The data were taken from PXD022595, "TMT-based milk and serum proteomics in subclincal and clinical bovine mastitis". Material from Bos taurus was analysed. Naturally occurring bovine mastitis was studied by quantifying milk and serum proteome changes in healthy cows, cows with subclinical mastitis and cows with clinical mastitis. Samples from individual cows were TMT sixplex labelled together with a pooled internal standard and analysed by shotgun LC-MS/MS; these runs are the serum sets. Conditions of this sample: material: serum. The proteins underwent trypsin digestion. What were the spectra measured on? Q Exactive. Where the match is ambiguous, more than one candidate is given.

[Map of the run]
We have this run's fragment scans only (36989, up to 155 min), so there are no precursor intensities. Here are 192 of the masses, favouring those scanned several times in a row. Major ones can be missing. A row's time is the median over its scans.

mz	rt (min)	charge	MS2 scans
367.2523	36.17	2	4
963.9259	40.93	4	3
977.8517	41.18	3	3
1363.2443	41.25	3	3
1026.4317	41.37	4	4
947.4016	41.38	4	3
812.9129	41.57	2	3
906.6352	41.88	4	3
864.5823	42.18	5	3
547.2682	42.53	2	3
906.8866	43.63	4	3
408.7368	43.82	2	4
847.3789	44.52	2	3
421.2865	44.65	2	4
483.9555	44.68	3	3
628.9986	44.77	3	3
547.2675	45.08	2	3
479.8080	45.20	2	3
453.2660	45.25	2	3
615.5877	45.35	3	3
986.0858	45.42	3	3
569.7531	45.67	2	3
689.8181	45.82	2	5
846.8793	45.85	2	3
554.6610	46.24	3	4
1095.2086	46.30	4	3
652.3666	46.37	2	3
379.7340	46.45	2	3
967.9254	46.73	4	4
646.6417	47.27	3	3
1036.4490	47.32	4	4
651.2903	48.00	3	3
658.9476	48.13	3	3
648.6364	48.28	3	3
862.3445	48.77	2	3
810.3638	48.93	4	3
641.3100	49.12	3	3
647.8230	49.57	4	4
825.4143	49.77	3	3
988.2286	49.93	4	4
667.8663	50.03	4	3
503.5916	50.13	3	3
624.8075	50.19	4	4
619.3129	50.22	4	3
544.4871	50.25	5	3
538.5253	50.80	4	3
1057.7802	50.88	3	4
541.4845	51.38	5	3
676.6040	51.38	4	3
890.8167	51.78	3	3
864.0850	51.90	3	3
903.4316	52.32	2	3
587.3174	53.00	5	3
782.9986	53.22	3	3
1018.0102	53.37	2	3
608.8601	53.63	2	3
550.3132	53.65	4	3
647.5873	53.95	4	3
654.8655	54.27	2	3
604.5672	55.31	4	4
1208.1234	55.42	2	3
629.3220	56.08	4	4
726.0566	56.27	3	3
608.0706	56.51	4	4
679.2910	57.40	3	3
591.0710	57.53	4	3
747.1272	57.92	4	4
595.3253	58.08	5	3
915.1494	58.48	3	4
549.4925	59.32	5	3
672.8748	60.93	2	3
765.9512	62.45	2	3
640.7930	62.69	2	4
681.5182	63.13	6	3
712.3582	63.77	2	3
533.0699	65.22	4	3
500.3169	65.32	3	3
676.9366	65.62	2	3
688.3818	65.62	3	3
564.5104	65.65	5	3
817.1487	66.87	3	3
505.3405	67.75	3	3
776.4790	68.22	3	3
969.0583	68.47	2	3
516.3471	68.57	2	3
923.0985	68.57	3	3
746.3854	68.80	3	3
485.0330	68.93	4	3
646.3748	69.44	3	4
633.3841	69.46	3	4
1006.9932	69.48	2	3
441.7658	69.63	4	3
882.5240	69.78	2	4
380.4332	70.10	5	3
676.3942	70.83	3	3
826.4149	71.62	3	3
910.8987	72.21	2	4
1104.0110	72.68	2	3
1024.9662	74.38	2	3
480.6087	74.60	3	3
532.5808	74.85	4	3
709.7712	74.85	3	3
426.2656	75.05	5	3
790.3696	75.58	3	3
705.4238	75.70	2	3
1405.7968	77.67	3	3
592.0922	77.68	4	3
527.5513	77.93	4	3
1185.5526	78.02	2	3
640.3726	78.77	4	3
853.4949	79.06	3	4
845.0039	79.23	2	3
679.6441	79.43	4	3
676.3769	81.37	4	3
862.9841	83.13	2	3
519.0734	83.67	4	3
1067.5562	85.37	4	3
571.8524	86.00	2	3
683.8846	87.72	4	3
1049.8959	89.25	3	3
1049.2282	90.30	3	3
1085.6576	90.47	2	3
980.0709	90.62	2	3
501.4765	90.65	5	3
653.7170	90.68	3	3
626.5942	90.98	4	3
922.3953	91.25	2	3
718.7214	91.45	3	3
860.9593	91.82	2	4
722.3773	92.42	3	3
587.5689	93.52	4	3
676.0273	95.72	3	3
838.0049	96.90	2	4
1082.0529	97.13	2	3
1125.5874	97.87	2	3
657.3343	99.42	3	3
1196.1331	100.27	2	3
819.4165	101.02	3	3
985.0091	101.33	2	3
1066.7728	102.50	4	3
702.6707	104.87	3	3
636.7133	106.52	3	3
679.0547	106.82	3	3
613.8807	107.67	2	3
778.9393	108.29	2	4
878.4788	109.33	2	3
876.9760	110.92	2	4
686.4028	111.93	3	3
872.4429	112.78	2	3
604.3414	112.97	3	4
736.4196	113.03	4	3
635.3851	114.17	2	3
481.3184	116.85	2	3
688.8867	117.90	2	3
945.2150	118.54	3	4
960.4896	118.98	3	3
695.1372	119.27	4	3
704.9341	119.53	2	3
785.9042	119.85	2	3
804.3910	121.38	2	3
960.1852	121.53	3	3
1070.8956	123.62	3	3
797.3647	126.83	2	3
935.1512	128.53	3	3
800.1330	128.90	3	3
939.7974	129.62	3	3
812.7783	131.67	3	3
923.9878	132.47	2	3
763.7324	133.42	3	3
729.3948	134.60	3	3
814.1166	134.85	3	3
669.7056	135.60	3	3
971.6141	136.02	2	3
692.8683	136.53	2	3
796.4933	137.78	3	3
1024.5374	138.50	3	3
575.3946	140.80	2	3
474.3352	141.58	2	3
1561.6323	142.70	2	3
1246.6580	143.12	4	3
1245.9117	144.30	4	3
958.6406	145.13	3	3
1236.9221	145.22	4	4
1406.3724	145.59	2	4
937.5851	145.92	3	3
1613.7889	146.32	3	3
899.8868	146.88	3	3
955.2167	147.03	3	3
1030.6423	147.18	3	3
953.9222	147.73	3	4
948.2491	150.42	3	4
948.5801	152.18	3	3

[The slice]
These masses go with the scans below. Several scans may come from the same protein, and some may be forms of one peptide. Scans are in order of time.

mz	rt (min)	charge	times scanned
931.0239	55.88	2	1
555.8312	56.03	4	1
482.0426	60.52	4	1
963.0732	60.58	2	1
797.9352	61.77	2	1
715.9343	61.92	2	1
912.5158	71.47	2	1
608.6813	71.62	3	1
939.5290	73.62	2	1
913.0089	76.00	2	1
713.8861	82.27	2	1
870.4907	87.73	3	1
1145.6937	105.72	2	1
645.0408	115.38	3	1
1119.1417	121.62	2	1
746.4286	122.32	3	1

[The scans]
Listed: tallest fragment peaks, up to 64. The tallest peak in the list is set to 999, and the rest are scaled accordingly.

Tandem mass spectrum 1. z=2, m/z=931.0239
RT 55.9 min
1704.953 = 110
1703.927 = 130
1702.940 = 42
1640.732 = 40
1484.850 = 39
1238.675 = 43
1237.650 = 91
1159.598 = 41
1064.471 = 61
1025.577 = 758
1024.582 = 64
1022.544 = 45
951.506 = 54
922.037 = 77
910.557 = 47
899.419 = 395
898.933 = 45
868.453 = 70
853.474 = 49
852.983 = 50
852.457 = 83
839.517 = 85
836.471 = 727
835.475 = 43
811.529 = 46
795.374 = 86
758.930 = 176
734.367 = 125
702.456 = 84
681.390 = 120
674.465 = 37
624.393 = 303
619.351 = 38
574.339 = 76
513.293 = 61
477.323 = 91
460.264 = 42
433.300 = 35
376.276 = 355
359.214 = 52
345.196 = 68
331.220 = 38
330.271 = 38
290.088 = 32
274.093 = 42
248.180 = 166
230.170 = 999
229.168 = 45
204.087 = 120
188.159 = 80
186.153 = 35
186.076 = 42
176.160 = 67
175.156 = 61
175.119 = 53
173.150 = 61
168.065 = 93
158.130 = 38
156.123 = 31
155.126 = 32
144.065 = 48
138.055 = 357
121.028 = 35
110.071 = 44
Proposed sequence: (tmt)-DK(tmt)HADPDFTK(tmt), near certain, 99%
Explained peaks:
376.276  y1 +K(tmt)
477.323  y2 +T
624.393  y3 +F
836.471  y5 +PD
951.506  y6 +D
1022.544  y7 +A
1159.598  y8 +H
758.930  y9++ +K(tmt)
345.196  b1 +(tmt)-D
702.456  b2 +K(tmt)
839.517  b3 +H
910.557  b4 +A
1025.577  b5 +D
513.293  b5++
1237.650  b7 +PD
674.465  a2
811.529  a3
681.390  internal K(tmt)HAD
110.071  imm. H
230.170  tag ion

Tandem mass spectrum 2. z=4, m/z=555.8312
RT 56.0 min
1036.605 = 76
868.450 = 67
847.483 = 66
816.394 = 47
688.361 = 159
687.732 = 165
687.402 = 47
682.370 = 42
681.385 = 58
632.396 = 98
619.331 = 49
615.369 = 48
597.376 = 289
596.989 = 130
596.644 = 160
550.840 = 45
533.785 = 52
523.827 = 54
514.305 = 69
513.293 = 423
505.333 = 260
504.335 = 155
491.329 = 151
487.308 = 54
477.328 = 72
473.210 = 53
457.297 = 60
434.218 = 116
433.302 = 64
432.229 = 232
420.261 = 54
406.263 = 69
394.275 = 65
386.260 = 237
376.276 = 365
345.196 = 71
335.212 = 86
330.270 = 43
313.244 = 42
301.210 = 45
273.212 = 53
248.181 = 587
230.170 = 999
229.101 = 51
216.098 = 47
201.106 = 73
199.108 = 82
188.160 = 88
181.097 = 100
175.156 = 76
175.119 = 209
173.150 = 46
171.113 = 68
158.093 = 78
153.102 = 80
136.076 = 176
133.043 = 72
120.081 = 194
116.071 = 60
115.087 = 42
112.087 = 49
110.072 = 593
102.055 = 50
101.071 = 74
Proposed sequence: (tmt)-DK(tmt)HADPDFTK(tmt)K(tmt) selected as M+2, near certain, 99%
Explained peaks:
376.276  y1 +K(tmt)
491.329  y4++ +FTK(tmt)
345.196  b1 +(tmt)-D
420.261  b3++ +K(tmt)H
513.293  b5++ +AD
619.331  b7++ +PD
681.385  internal K(tmt)HAD
110.072  imm. H
120.081  imm. F
230.170  tag ion

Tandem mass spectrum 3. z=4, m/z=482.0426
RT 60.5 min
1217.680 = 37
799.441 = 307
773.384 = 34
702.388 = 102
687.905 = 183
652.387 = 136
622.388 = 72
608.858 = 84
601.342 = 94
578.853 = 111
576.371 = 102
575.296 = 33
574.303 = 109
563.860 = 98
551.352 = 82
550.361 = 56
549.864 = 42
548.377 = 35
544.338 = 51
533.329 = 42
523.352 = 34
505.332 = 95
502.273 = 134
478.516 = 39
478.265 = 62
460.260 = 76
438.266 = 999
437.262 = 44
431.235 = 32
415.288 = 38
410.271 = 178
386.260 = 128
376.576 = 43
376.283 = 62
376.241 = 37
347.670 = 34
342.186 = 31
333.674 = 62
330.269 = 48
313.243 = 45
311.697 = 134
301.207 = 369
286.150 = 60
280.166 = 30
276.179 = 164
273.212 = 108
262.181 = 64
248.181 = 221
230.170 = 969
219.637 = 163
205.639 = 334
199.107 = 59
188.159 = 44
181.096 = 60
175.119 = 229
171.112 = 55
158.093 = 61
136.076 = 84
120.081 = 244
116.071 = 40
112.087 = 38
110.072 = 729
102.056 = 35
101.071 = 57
Proposed sequence: (tmt)-AHIAFK(tmt)PTVAQQR, near certain, 99%
Explained peaks:
175.119  y1 +R
431.235  y3 +QQ
502.273  y4 +A
601.342  y5 +V
702.388  y6 +T
799.441  y7 +P
578.853  y8++ +K(tmt)
652.387  y9++ +F
687.905  y10++ +A
301.207  b1 +(tmt)-A
438.266  b2 +H
219.637  b2++
551.352  b3 +I
276.179  b3++
622.388  b4 +A
311.697  b4++
563.860  b6++ +FK(tmt)
376.241  b6+++
158.093  y1-NH3
286.150  y2-NH3
273.212  a1
410.271  a2
523.352  a3
171.112  internal VA
181.096  internal PT-H2O
199.107  internal PT
505.332  internal FK(tmt)
576.371  internal AFK(tmt)
101.071  imm. Q
110.072  imm. H
112.087  imm. R-NH3
120.081  imm. F
230.170  tag ion
376.576  b6+++ iso1

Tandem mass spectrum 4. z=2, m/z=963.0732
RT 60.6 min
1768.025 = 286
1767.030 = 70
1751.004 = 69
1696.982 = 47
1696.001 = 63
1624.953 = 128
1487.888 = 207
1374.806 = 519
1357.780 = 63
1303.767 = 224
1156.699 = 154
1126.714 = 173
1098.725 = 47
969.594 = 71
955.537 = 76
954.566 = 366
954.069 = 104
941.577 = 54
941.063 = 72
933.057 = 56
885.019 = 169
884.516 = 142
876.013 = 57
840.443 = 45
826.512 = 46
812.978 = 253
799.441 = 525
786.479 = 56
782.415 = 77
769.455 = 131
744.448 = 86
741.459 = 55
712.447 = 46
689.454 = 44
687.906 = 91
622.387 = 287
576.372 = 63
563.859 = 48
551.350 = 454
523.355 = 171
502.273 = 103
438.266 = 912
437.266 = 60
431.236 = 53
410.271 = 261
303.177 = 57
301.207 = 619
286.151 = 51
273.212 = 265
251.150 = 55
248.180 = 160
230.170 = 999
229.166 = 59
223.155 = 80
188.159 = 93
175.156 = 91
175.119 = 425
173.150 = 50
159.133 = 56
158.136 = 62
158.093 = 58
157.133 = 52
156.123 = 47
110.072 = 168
Same neutral mass as scan 3, in a different charge state and at about the same time. The peaks in common include scan 3's b3, b4, b6++, y1, y3, y4, y7 and y10++.
Proposed sequence: (tmt)-AHIAFK(tmt)PTVAQQR, near certain, 99%
Explained peaks:
175.119  y1 +R
303.177  y2 +Q
431.236  y3 +Q
502.273  y4 +A
799.441  y7 +PTV
1156.699  y8 +K(tmt)
1303.767  y9 +F
1374.806  y10 +A
687.906  y10++
1487.888  y11 +I
744.448  y11++
1624.953  y12 +H
812.978  y12++
301.207  b1 +(tmt)-A
438.266  b2 +H
551.350  b3 +I
622.387  b4 +A
769.455  b5 +F
1126.714  b6 +K(tmt)
563.859  b6++
712.447  b9++ +PTV
158.093  y1-NH3
286.151  y2-NH3
782.415  y7-NH3
1357.780  y10-NH3
273.212  a1
410.271  a2
523.355  a3
741.459  a5
1098.725  a6
954.069  p-H2O++
954.566  p-NH3++
223.155  internal HI-CO
251.150  internal HI
576.372  internal AFK(tmt)
689.454  internal IAFK(tmt)
110.072  imm. H
230.170  tag ion

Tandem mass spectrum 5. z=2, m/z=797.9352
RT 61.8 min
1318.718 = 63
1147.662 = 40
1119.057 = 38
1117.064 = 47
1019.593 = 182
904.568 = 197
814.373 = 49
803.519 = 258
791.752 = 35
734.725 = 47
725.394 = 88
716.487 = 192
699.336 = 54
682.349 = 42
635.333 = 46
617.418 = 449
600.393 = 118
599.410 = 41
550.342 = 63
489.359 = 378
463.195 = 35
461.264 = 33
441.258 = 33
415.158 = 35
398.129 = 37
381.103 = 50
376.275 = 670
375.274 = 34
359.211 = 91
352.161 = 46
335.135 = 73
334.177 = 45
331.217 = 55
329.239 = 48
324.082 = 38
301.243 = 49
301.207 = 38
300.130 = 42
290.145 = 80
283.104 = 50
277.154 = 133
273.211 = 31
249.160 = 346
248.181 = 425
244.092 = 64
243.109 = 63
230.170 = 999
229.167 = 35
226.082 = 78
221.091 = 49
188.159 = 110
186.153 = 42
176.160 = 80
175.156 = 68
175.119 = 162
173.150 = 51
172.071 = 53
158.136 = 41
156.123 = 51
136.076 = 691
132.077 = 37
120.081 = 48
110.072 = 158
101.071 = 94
Proposed sequence: IYGNQDTSVQLK(tmt), near certain, 99%
Explained peaks:
376.275  y1 +K(tmt)
489.359  y2 +L
617.418  y3 +Q
716.487  y4 +V
803.519  y5 +S
904.568  y6 +T
1019.593  y7 +D
1147.662  y8 +Q
1318.718  y10 +GN
277.154  b2 +IY
334.177  b3 +G
599.410  y3-H2O
600.393  y3-NH3
249.160  a2
172.071  internal GN
221.091  internal YG
243.109  internal NQ
244.092  internal QD
300.130  internal GNQ
335.135  internal YGN
415.158  internal GNQD
463.195  internal YGNQ
101.071  imm. Q
136.076  imm. Y
230.170  tag ion

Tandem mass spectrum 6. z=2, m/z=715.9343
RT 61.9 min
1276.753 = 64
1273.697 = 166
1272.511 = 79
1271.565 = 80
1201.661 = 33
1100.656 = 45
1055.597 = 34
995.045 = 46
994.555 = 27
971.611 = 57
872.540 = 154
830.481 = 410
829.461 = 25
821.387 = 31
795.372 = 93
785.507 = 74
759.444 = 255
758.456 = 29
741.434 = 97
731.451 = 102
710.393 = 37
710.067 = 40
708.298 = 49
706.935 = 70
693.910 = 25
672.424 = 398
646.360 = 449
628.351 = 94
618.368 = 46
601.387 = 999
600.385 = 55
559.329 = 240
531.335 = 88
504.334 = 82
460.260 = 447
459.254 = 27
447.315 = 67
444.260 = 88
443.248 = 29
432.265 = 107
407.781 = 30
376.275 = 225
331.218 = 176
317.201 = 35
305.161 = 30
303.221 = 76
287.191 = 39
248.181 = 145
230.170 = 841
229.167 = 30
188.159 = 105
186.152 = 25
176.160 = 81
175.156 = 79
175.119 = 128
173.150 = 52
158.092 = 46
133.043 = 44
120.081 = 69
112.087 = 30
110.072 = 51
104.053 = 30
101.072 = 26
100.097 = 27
Proposed sequence: (tmt)-TEVSIAPGAK(tmt), near certain, 99%
Explained peaks:
376.275  y1 +K(tmt)
447.315  y2 +A
504.334  y3 +G
601.387  y4 +P
672.424  y5 +A
785.507  y6 +I
872.540  y7 +S
971.611  y8 +V
1100.656  y9 +E
331.218  b1 +(tmt)-T
460.260  b2 +E
559.329  b3 +V
646.360  b4 +S
759.444  b5 +I
830.481  b6 +A
1055.597  b9 +PGA
628.351  b4-H2O
741.434  b5-H2O
303.221  a1
432.265  a2
531.335  a3
618.368  a4
731.451  a5
706.935  p-H2O++
230.170  tag ion

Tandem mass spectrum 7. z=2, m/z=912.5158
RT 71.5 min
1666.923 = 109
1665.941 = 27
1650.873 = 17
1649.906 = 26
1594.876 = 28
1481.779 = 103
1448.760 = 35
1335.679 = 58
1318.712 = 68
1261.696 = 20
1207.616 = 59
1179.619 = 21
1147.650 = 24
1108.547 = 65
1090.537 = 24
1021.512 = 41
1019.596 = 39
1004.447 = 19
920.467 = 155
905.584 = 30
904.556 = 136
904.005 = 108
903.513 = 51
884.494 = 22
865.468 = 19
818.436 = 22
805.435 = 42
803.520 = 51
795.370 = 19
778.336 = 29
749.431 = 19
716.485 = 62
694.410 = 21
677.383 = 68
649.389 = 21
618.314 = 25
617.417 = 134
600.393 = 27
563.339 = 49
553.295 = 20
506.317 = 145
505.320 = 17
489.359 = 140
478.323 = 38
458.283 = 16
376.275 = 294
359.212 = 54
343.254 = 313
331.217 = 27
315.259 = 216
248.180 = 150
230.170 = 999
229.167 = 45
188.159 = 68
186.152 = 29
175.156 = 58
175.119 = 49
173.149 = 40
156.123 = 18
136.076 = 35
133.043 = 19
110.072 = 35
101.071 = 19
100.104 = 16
Against scan 5, this peptide measures about 229.16 Da heavier. The peaks in common include that scan's y1, y2, y3, y4, y5, y7, y8 and y10. Shifted by that mass: scan 5's b2 to 506.317, b3 to 563.339.
Proposed sequence: (tmt)-IYGNQDTSVQLK(tmt), near certain, 99%
Explained peaks:
376.275  y1 +K(tmt)
489.359  y2 +L
617.417  y3 +Q
716.485  y4 +V
803.520  y5 +S
1019.596  y7 +DT
1147.650  y8 +Q
1261.696  y9 +N
1318.712  y10 +G
1481.779  y11 +Y
343.254  b1 +(tmt)-I
506.317  b2 +Y
563.339  b3 +G
677.383  b4 +N
805.435  b5 +Q
920.467  b6 +D
1021.512  b7 +T
1108.547  b8 +S
1207.616  b9 +V
1335.679  b10 +Q
1448.760  b11 +L
600.393  y3-NH3
1090.537  b8-H2O
315.259  a1
478.323  a2
649.389  a4
1179.619  a9
903.513  p-H2O++
904.005  p-NH3++
101.071  imm. Q
136.076  imm. Y
230.170  tag ion

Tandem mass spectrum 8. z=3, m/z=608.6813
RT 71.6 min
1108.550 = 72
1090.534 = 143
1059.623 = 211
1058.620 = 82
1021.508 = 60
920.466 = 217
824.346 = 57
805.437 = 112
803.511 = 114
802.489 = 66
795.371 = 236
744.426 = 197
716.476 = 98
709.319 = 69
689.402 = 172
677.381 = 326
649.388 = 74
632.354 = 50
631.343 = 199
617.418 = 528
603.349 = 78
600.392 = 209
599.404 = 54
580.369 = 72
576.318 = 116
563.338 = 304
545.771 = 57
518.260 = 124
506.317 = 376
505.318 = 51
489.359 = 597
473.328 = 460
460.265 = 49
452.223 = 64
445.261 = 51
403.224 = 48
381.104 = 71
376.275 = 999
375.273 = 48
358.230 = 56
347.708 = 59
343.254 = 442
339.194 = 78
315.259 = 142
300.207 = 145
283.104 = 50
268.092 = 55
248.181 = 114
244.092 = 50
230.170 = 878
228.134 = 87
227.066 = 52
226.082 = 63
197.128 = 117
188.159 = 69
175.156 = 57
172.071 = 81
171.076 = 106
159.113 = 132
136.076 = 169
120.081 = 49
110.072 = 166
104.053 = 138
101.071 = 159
Same neutral mass as scan 7, at another charge and at about the same time. Shared peaks include that scan's b5, b6, b7, b8, y1, y2, y3 and y5.
Proposed sequence: (tmt)-IYGNQDTSVQLK(tmt), near certain, 99%
Explained peaks:
376.275  y1 +K(tmt)
489.359  y2 +L
617.418  y3 +Q
803.511  y5 +SV
343.254  b1 +(tmt)-I
506.317  b2 +Y
563.338  b3 +G
677.381  b4 +N
805.437  b5 +Q
920.466  b6 +D
1021.508  b7 +T
1108.550  b8 +S
599.404  y3-H2O
600.392  y3-NH3
1090.534  b8-H2O
315.259  a1
649.388  a4
172.071  internal GN
228.134  internal VQ
244.092  internal QD
101.071  imm. Q
136.076  imm. Y
230.170  tag ion

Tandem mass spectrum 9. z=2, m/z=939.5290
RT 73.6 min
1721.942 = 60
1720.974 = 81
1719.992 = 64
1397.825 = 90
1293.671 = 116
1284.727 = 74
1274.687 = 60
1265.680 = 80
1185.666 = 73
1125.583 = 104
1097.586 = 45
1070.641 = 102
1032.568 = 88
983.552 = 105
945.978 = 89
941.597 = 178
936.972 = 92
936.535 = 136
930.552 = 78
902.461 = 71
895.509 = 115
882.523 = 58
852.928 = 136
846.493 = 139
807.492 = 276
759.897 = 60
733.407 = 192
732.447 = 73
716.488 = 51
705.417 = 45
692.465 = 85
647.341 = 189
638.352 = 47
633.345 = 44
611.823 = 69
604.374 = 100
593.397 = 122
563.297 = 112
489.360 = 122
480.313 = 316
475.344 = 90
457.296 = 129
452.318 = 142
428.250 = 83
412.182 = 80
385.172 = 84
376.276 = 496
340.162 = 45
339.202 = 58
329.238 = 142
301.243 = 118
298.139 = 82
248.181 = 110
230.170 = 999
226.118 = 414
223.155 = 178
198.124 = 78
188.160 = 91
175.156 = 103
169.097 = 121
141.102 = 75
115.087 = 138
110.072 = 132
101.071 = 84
Proposed sequence: (tmt)-VQFELHYQEVK(tmt), near certain, 99%
Explained peaks:
376.276  y1 +K(tmt)
475.344  y2 +V
732.447  y4 +QE
895.509  y5 +Y
1032.568  y6 +H
329.238  b1 +(tmt)-V
457.296  b2 +Q
733.407  b4 +FE
846.493  b5 +L
983.552  b6 +H
301.243  a1
705.417  a4
101.071  imm. Q
110.072  imm. H
230.170  tag ion

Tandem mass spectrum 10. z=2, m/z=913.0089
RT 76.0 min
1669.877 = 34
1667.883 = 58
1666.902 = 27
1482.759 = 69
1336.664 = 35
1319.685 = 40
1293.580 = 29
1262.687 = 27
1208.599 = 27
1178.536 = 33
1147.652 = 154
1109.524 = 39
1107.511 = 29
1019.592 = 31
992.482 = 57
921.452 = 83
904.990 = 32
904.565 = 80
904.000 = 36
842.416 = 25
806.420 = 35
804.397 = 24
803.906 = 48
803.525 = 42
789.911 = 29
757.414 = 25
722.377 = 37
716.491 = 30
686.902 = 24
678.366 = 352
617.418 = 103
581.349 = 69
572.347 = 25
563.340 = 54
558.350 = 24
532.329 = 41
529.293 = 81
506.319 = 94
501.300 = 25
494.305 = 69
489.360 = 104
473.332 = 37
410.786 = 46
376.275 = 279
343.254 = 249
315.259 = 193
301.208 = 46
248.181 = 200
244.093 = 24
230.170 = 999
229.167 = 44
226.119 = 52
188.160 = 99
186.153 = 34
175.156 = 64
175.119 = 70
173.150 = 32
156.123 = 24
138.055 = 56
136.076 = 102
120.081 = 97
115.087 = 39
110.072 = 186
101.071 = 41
Against scan 8, this peptide measures about 0.98 Da heavier. Shared peaks include that scan's b1, b2, b3, y1, y2, y3 and y5. Moved by the same mass: that scan's b4 to 678.366, b5 to 806.420, b6 to 921.452, b8 to 1109.524.
Proposed sequence: (tmt)-IYGN(deam)QDTSVQLK(tmt), near certain, 99%
Explained peaks:
376.275  y1 +K(tmt)
489.360  y2 +L
617.418  y3 +Q
716.491  y4 +V
803.525  y5 +S
904.565  y6 +T
1019.592  y7 +D
1147.652  y8 +Q
1262.687  y9 +N(deam)
1482.759  y11 +YG
343.254  b1 +(tmt)-I
506.319  b2 +Y
563.340  b3 +G
678.366  b4 +N(deam)
806.420  b5 +Q
921.452  b6 +D
1109.524  b8 +TS
1208.599  b9 +V
1336.664  b10 +Q
501.300  y7-H2O++
315.259  a1
904.000  p-H2O++
244.093  internal N(deam)Q
101.071  imm. Q
136.076  imm. Y
230.170  tag ion

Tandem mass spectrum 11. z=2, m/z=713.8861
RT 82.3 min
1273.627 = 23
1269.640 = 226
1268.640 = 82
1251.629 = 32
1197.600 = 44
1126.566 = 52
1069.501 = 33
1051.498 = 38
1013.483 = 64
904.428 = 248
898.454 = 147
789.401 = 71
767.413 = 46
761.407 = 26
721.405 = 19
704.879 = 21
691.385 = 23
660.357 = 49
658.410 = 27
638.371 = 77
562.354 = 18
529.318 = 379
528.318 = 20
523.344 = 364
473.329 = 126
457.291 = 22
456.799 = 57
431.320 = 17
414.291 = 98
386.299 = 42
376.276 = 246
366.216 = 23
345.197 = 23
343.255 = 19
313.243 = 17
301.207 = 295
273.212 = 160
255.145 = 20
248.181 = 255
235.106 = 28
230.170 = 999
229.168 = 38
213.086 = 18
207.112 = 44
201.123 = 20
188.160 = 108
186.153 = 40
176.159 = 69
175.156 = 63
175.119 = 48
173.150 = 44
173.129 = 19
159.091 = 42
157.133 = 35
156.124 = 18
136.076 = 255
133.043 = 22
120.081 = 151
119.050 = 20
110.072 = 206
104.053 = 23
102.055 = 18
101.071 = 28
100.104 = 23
Proposed sequence: (tmt)-ALDMEDFK(tmt), near certain, 99%
Explained peaks:
376.276  y1 +K(tmt)
523.344  y2 +F
638.371  y3 +D
767.413  y4 +E
898.454  y5 +M
1013.483  y6 +D
1126.566  y7 +L
301.207  b1 +(tmt)-A
414.291  b2 +L
529.318  b3 +D
660.357  b4 +M
789.401  b5 +E
904.428  b6 +D
1051.498  b7 +F
273.212  a1
386.299  a2
761.407  a5
704.879  p-H2O++
102.055  imm. E
104.053  imm. M
120.081  imm. F
230.170  tag ion

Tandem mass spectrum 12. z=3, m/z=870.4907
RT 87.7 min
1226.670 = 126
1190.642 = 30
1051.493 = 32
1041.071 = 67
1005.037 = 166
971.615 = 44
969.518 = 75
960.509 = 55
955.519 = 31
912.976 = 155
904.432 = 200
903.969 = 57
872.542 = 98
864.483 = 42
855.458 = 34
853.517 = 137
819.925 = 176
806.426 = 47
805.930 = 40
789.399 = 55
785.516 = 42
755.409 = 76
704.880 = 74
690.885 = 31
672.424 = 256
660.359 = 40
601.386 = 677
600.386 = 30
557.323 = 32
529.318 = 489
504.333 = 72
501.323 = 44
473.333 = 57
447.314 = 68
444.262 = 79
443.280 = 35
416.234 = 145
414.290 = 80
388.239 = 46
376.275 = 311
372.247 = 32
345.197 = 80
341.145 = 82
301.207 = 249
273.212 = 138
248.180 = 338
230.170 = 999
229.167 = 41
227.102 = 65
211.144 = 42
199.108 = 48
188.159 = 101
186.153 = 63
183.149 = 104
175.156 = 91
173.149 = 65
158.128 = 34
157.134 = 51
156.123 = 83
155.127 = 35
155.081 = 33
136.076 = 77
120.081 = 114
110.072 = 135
Relative to scan 6, this peptide measures about 1178.60 Da heavier. Recurring here: that scan's y1, y2, y3, y4, y5, y7 and y8.
Proposed sequence: (tmt)-ALDMEDFK(tmt)TEVSIAPGAK(tmt), near certain, 99%
Explained peaks:
376.275  y1 +K(tmt)
447.314  y2 +A
504.333  y3 +G
601.386  y4 +P
672.424  y5 +A
872.542  y7 +SI
971.615  y8 +V
853.517  y12++
1041.071  y15++ +MED
301.207  b1 +(tmt)-A
414.290  b2 +L
529.318  b3 +D
660.359  b4 +M
789.399  b5 +E
904.432  b6 +D
1051.493  b7 +F
704.880  b8++ +K(tmt)
755.409  b9++ +T
819.925  b10++ +E
912.976  b12++ +VS
969.518  b13++ +I
1005.037  b14++ +A
903.969  b12-H2O++
960.509  b13-H2O++
273.212  a1
501.323  a3
864.483  p-H2O+++
155.081  internal PG
120.081  imm. F
230.170  tag ion

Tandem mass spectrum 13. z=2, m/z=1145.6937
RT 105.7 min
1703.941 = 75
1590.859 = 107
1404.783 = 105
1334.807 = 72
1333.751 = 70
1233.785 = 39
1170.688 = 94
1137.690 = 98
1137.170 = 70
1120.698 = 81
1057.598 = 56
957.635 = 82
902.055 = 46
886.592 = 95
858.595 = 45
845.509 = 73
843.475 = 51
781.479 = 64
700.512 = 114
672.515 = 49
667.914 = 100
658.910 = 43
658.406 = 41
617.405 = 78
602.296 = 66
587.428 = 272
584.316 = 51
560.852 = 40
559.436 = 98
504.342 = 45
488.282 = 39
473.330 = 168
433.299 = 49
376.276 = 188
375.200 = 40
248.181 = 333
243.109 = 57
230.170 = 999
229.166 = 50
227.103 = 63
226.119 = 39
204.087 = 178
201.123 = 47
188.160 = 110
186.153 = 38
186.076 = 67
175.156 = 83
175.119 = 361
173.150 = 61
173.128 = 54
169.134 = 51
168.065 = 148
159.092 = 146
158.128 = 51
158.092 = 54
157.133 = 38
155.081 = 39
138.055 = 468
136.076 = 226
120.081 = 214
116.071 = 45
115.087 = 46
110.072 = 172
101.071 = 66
Proposed sequence: (tmt)-K(tmt)LWAYLTINQLLAER, near certain, 99%
Explained peaks:
175.119  y1 +R
375.200  y3 +AE
488.282  y4 +L
843.475  y7 +NQL
1057.598  y9 +TI
1170.688  y10 +L
1333.751  y11 +Y
1404.783  y12 +A
1590.859  y13 +W
1703.941  y14 +L
587.428  b1 +(tmt)-K(tmt)
700.512  b2 +L
886.592  b3 +W
957.635  b4 +A
1120.698  b5 +Y
1233.785  b6 +L
1334.807  b7 +T
667.914  b7++
781.479  b9++ +IN
845.509  b10++ +Q
902.055  b11++ +L
158.092  y1-NH3
658.910  b7-H2O++
559.436  a1
672.515  a2
858.595  a3
1137.170  p-NH3++
101.071  imm. Q
136.076  imm. Y
159.092  imm. W
230.170  tag ion

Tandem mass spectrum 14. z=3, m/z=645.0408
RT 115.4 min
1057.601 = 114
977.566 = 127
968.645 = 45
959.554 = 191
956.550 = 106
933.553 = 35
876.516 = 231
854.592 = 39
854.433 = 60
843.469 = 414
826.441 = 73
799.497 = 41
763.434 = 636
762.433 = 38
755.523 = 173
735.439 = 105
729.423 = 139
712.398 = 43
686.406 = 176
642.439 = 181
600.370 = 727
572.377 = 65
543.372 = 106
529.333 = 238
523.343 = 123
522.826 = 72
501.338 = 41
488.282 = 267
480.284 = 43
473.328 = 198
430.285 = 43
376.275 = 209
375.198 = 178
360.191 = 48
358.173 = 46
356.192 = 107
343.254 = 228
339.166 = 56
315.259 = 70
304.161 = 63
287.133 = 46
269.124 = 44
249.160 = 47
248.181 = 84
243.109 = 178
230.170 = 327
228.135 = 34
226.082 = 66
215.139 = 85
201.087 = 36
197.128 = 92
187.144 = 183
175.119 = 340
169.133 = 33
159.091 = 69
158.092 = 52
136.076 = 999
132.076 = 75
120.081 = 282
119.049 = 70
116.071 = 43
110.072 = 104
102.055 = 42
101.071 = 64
Compared with scan 13, this peptide measures about 357.27 Da lighter. Shared peaks include scan 13's y1, y3, y4, y7 and y9. Shifted by that mass: scan 13's b3 to 529.333 (b2 here), b4 to 600.370 (b3 here), b5 to 763.434 (b4 here), b6 to 876.516 (b5 here).
Proposed sequence: (tmt)-LWAYLTINQLLAER, near certain, 99%
Explained peaks:
175.119  y1 +R
304.161  y2 +E
375.198  y3 +A
488.282  y4 +L
729.423  y6 +QL
843.469  y7 +N
956.550  y8 +I
1057.601  y9 +T
343.254  b1 +(tmt)-L
529.333  b2 +W
600.370  b3 +A
763.434  b4 +Y
876.516  b5 +L
977.566  b6 +T
158.092  y1-NH3
287.133  y2-NH3
358.173  y3-NH3
712.398  y6-NH3
826.441  y7-NH3
959.554  b6-H2O
315.259  a1
501.338  a2
572.377  a3
735.439  a4
187.144  internal LT-CO
197.128  internal LT-H2O
201.087  internal AE
215.139  internal LT
228.135  internal IN
243.109  internal NQ
356.192  internal INQ
101.071  imm. Q
102.055  imm. E
136.076  imm. Y
159.091  imm. W
230.170  tag ion
Probable second peptide in the scan: (tmt)-TVLVLVNYIYFK(tmt) [z=3] - y1 376.275, b2 430.285, y2 523.343, b3 543.372, b4 642.439, y3 686.406, b5 755.523, b6 854.592

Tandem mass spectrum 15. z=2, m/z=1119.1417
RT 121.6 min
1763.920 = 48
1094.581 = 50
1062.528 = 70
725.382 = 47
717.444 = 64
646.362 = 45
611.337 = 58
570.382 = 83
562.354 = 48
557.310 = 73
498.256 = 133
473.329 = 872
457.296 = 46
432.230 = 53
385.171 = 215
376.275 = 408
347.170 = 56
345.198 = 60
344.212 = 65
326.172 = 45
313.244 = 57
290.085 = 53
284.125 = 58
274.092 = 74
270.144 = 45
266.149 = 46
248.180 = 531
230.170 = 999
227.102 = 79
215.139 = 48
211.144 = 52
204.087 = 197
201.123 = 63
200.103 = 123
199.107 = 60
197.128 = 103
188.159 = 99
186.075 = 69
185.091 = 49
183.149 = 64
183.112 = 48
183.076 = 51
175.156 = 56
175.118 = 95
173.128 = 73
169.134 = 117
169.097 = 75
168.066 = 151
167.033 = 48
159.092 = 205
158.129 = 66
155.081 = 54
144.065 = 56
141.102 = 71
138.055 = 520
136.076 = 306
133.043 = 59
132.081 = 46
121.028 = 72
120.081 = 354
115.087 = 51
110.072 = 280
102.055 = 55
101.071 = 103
Proposed sequence: (tmt)-NILFVIDVSGSMWGIK(tmt), very likely, 90%
Explained peaks:
376.275  y1 +K(tmt)
1094.581  y8
344.212  b1 +(tmt)-N
457.296  b2 +I
570.382  b3 +L
717.444  b4 +F
120.081  imm. F
159.092  imm. W
230.170  tag ion

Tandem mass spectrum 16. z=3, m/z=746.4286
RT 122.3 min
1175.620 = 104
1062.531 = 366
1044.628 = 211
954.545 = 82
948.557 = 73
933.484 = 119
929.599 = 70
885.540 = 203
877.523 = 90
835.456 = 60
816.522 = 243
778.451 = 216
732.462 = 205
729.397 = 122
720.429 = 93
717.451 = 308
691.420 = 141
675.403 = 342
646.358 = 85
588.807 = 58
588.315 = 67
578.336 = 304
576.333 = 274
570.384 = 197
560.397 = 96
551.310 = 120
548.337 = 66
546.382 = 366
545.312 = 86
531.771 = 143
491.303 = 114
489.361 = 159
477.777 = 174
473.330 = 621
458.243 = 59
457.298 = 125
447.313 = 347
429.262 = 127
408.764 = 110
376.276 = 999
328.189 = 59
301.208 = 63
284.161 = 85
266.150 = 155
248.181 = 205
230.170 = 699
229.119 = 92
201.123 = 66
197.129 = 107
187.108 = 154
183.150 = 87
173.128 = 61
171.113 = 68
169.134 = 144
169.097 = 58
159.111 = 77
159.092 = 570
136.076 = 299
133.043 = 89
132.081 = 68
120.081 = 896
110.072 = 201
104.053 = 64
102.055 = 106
Same neutral mass as scan 15, at another charge. Shared peaks include that scan's b2, b3, b4 and y1.
Proposed sequence: (tmt)-NILFVIDVSGSMWGIK(tmt), near certain, 99%
Explained peaks:
376.276  y1 +K(tmt)
489.361  y2 +I
546.382  y3 +G
732.462  y4 +W
457.298  b2 +(tmt)-NI
570.384  b3 +L
717.451  b4 +F
816.522  b5 +V
929.599  b6 +I
1044.628  b7 +D
328.189  internal VID
104.053  imm. M
120.081  imm. F
159.092  imm. W
230.170  tag ion
Probable second peptide in the scan: (tmt)-DSITTWEILAVSLSDK(tmt) [z=3] - y2 491.303, b3 545.312, y3 578.336, b4 646.358, y4 691.420, y5 778.451, y6 877.523, b6 933.484, y7 948.557, b7 1062.531, b8 1175.620

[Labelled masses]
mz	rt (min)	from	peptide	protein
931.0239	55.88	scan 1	(tmt)-DK(tmt)HADPDFTK(tmt)	ITIH2
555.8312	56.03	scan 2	(tmt)-DK(tmt)HADPDFTK(tmt)K(tmt) selected as M+2	ITIH2
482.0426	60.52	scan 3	(tmt)-AHIAFK(tmt)PTVAQQR	ITIH2
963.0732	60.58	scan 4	(tmt)-AHIAFK(tmt)PTVAQQR	ITIH2
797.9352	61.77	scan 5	IYGNQDTSVQLK(tmt)	ITIH2
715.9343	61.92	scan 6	(tmt)-TEVSIAPGAK(tmt)	ITIH2
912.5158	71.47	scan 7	(tmt)-IYGNQDTSVQLK(tmt)	ITIH2
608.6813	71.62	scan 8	(tmt)-IYGNQDTSVQLK(tmt)	ITIH2
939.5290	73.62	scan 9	(tmt)-VQFELHYQEVK(tmt)	ITIH2
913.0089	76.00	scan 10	(tmt)-IYGN(deam)QDTSVQLK(tmt)	ITIH2
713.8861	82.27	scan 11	(tmt)-ALDMEDFK(tmt)	ITIH2
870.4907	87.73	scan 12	(tmt)-ALDMEDFK(tmt)TEVSIAPGAK(tmt)	ITIH2
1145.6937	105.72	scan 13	(tmt)-K(tmt)LWAYLTINQLLAER	ITIH2
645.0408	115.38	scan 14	(tmt)-LWAYLTINQLLAER	ITIH2
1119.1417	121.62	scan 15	(tmt)-NILFVIDVSGSMWGIK(tmt)	ITIH2
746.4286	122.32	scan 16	(tmt)-NILFVIDVSGSMWGIK(tmt)	ITIH2

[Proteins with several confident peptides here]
- Scans 1, 2, 3, 4, 5, 6, 7, 8, 9, 10, 11, 12, 13, 14, 15 and 16: 11 peptides of Inter-alpha-trypsin inhibitor heavy chain 2 (ITIH2, A0AAA9RW75). These scans cover residues 232-260, 320-332, 383-398, 549-560 and 645-669 of its 1019 residues.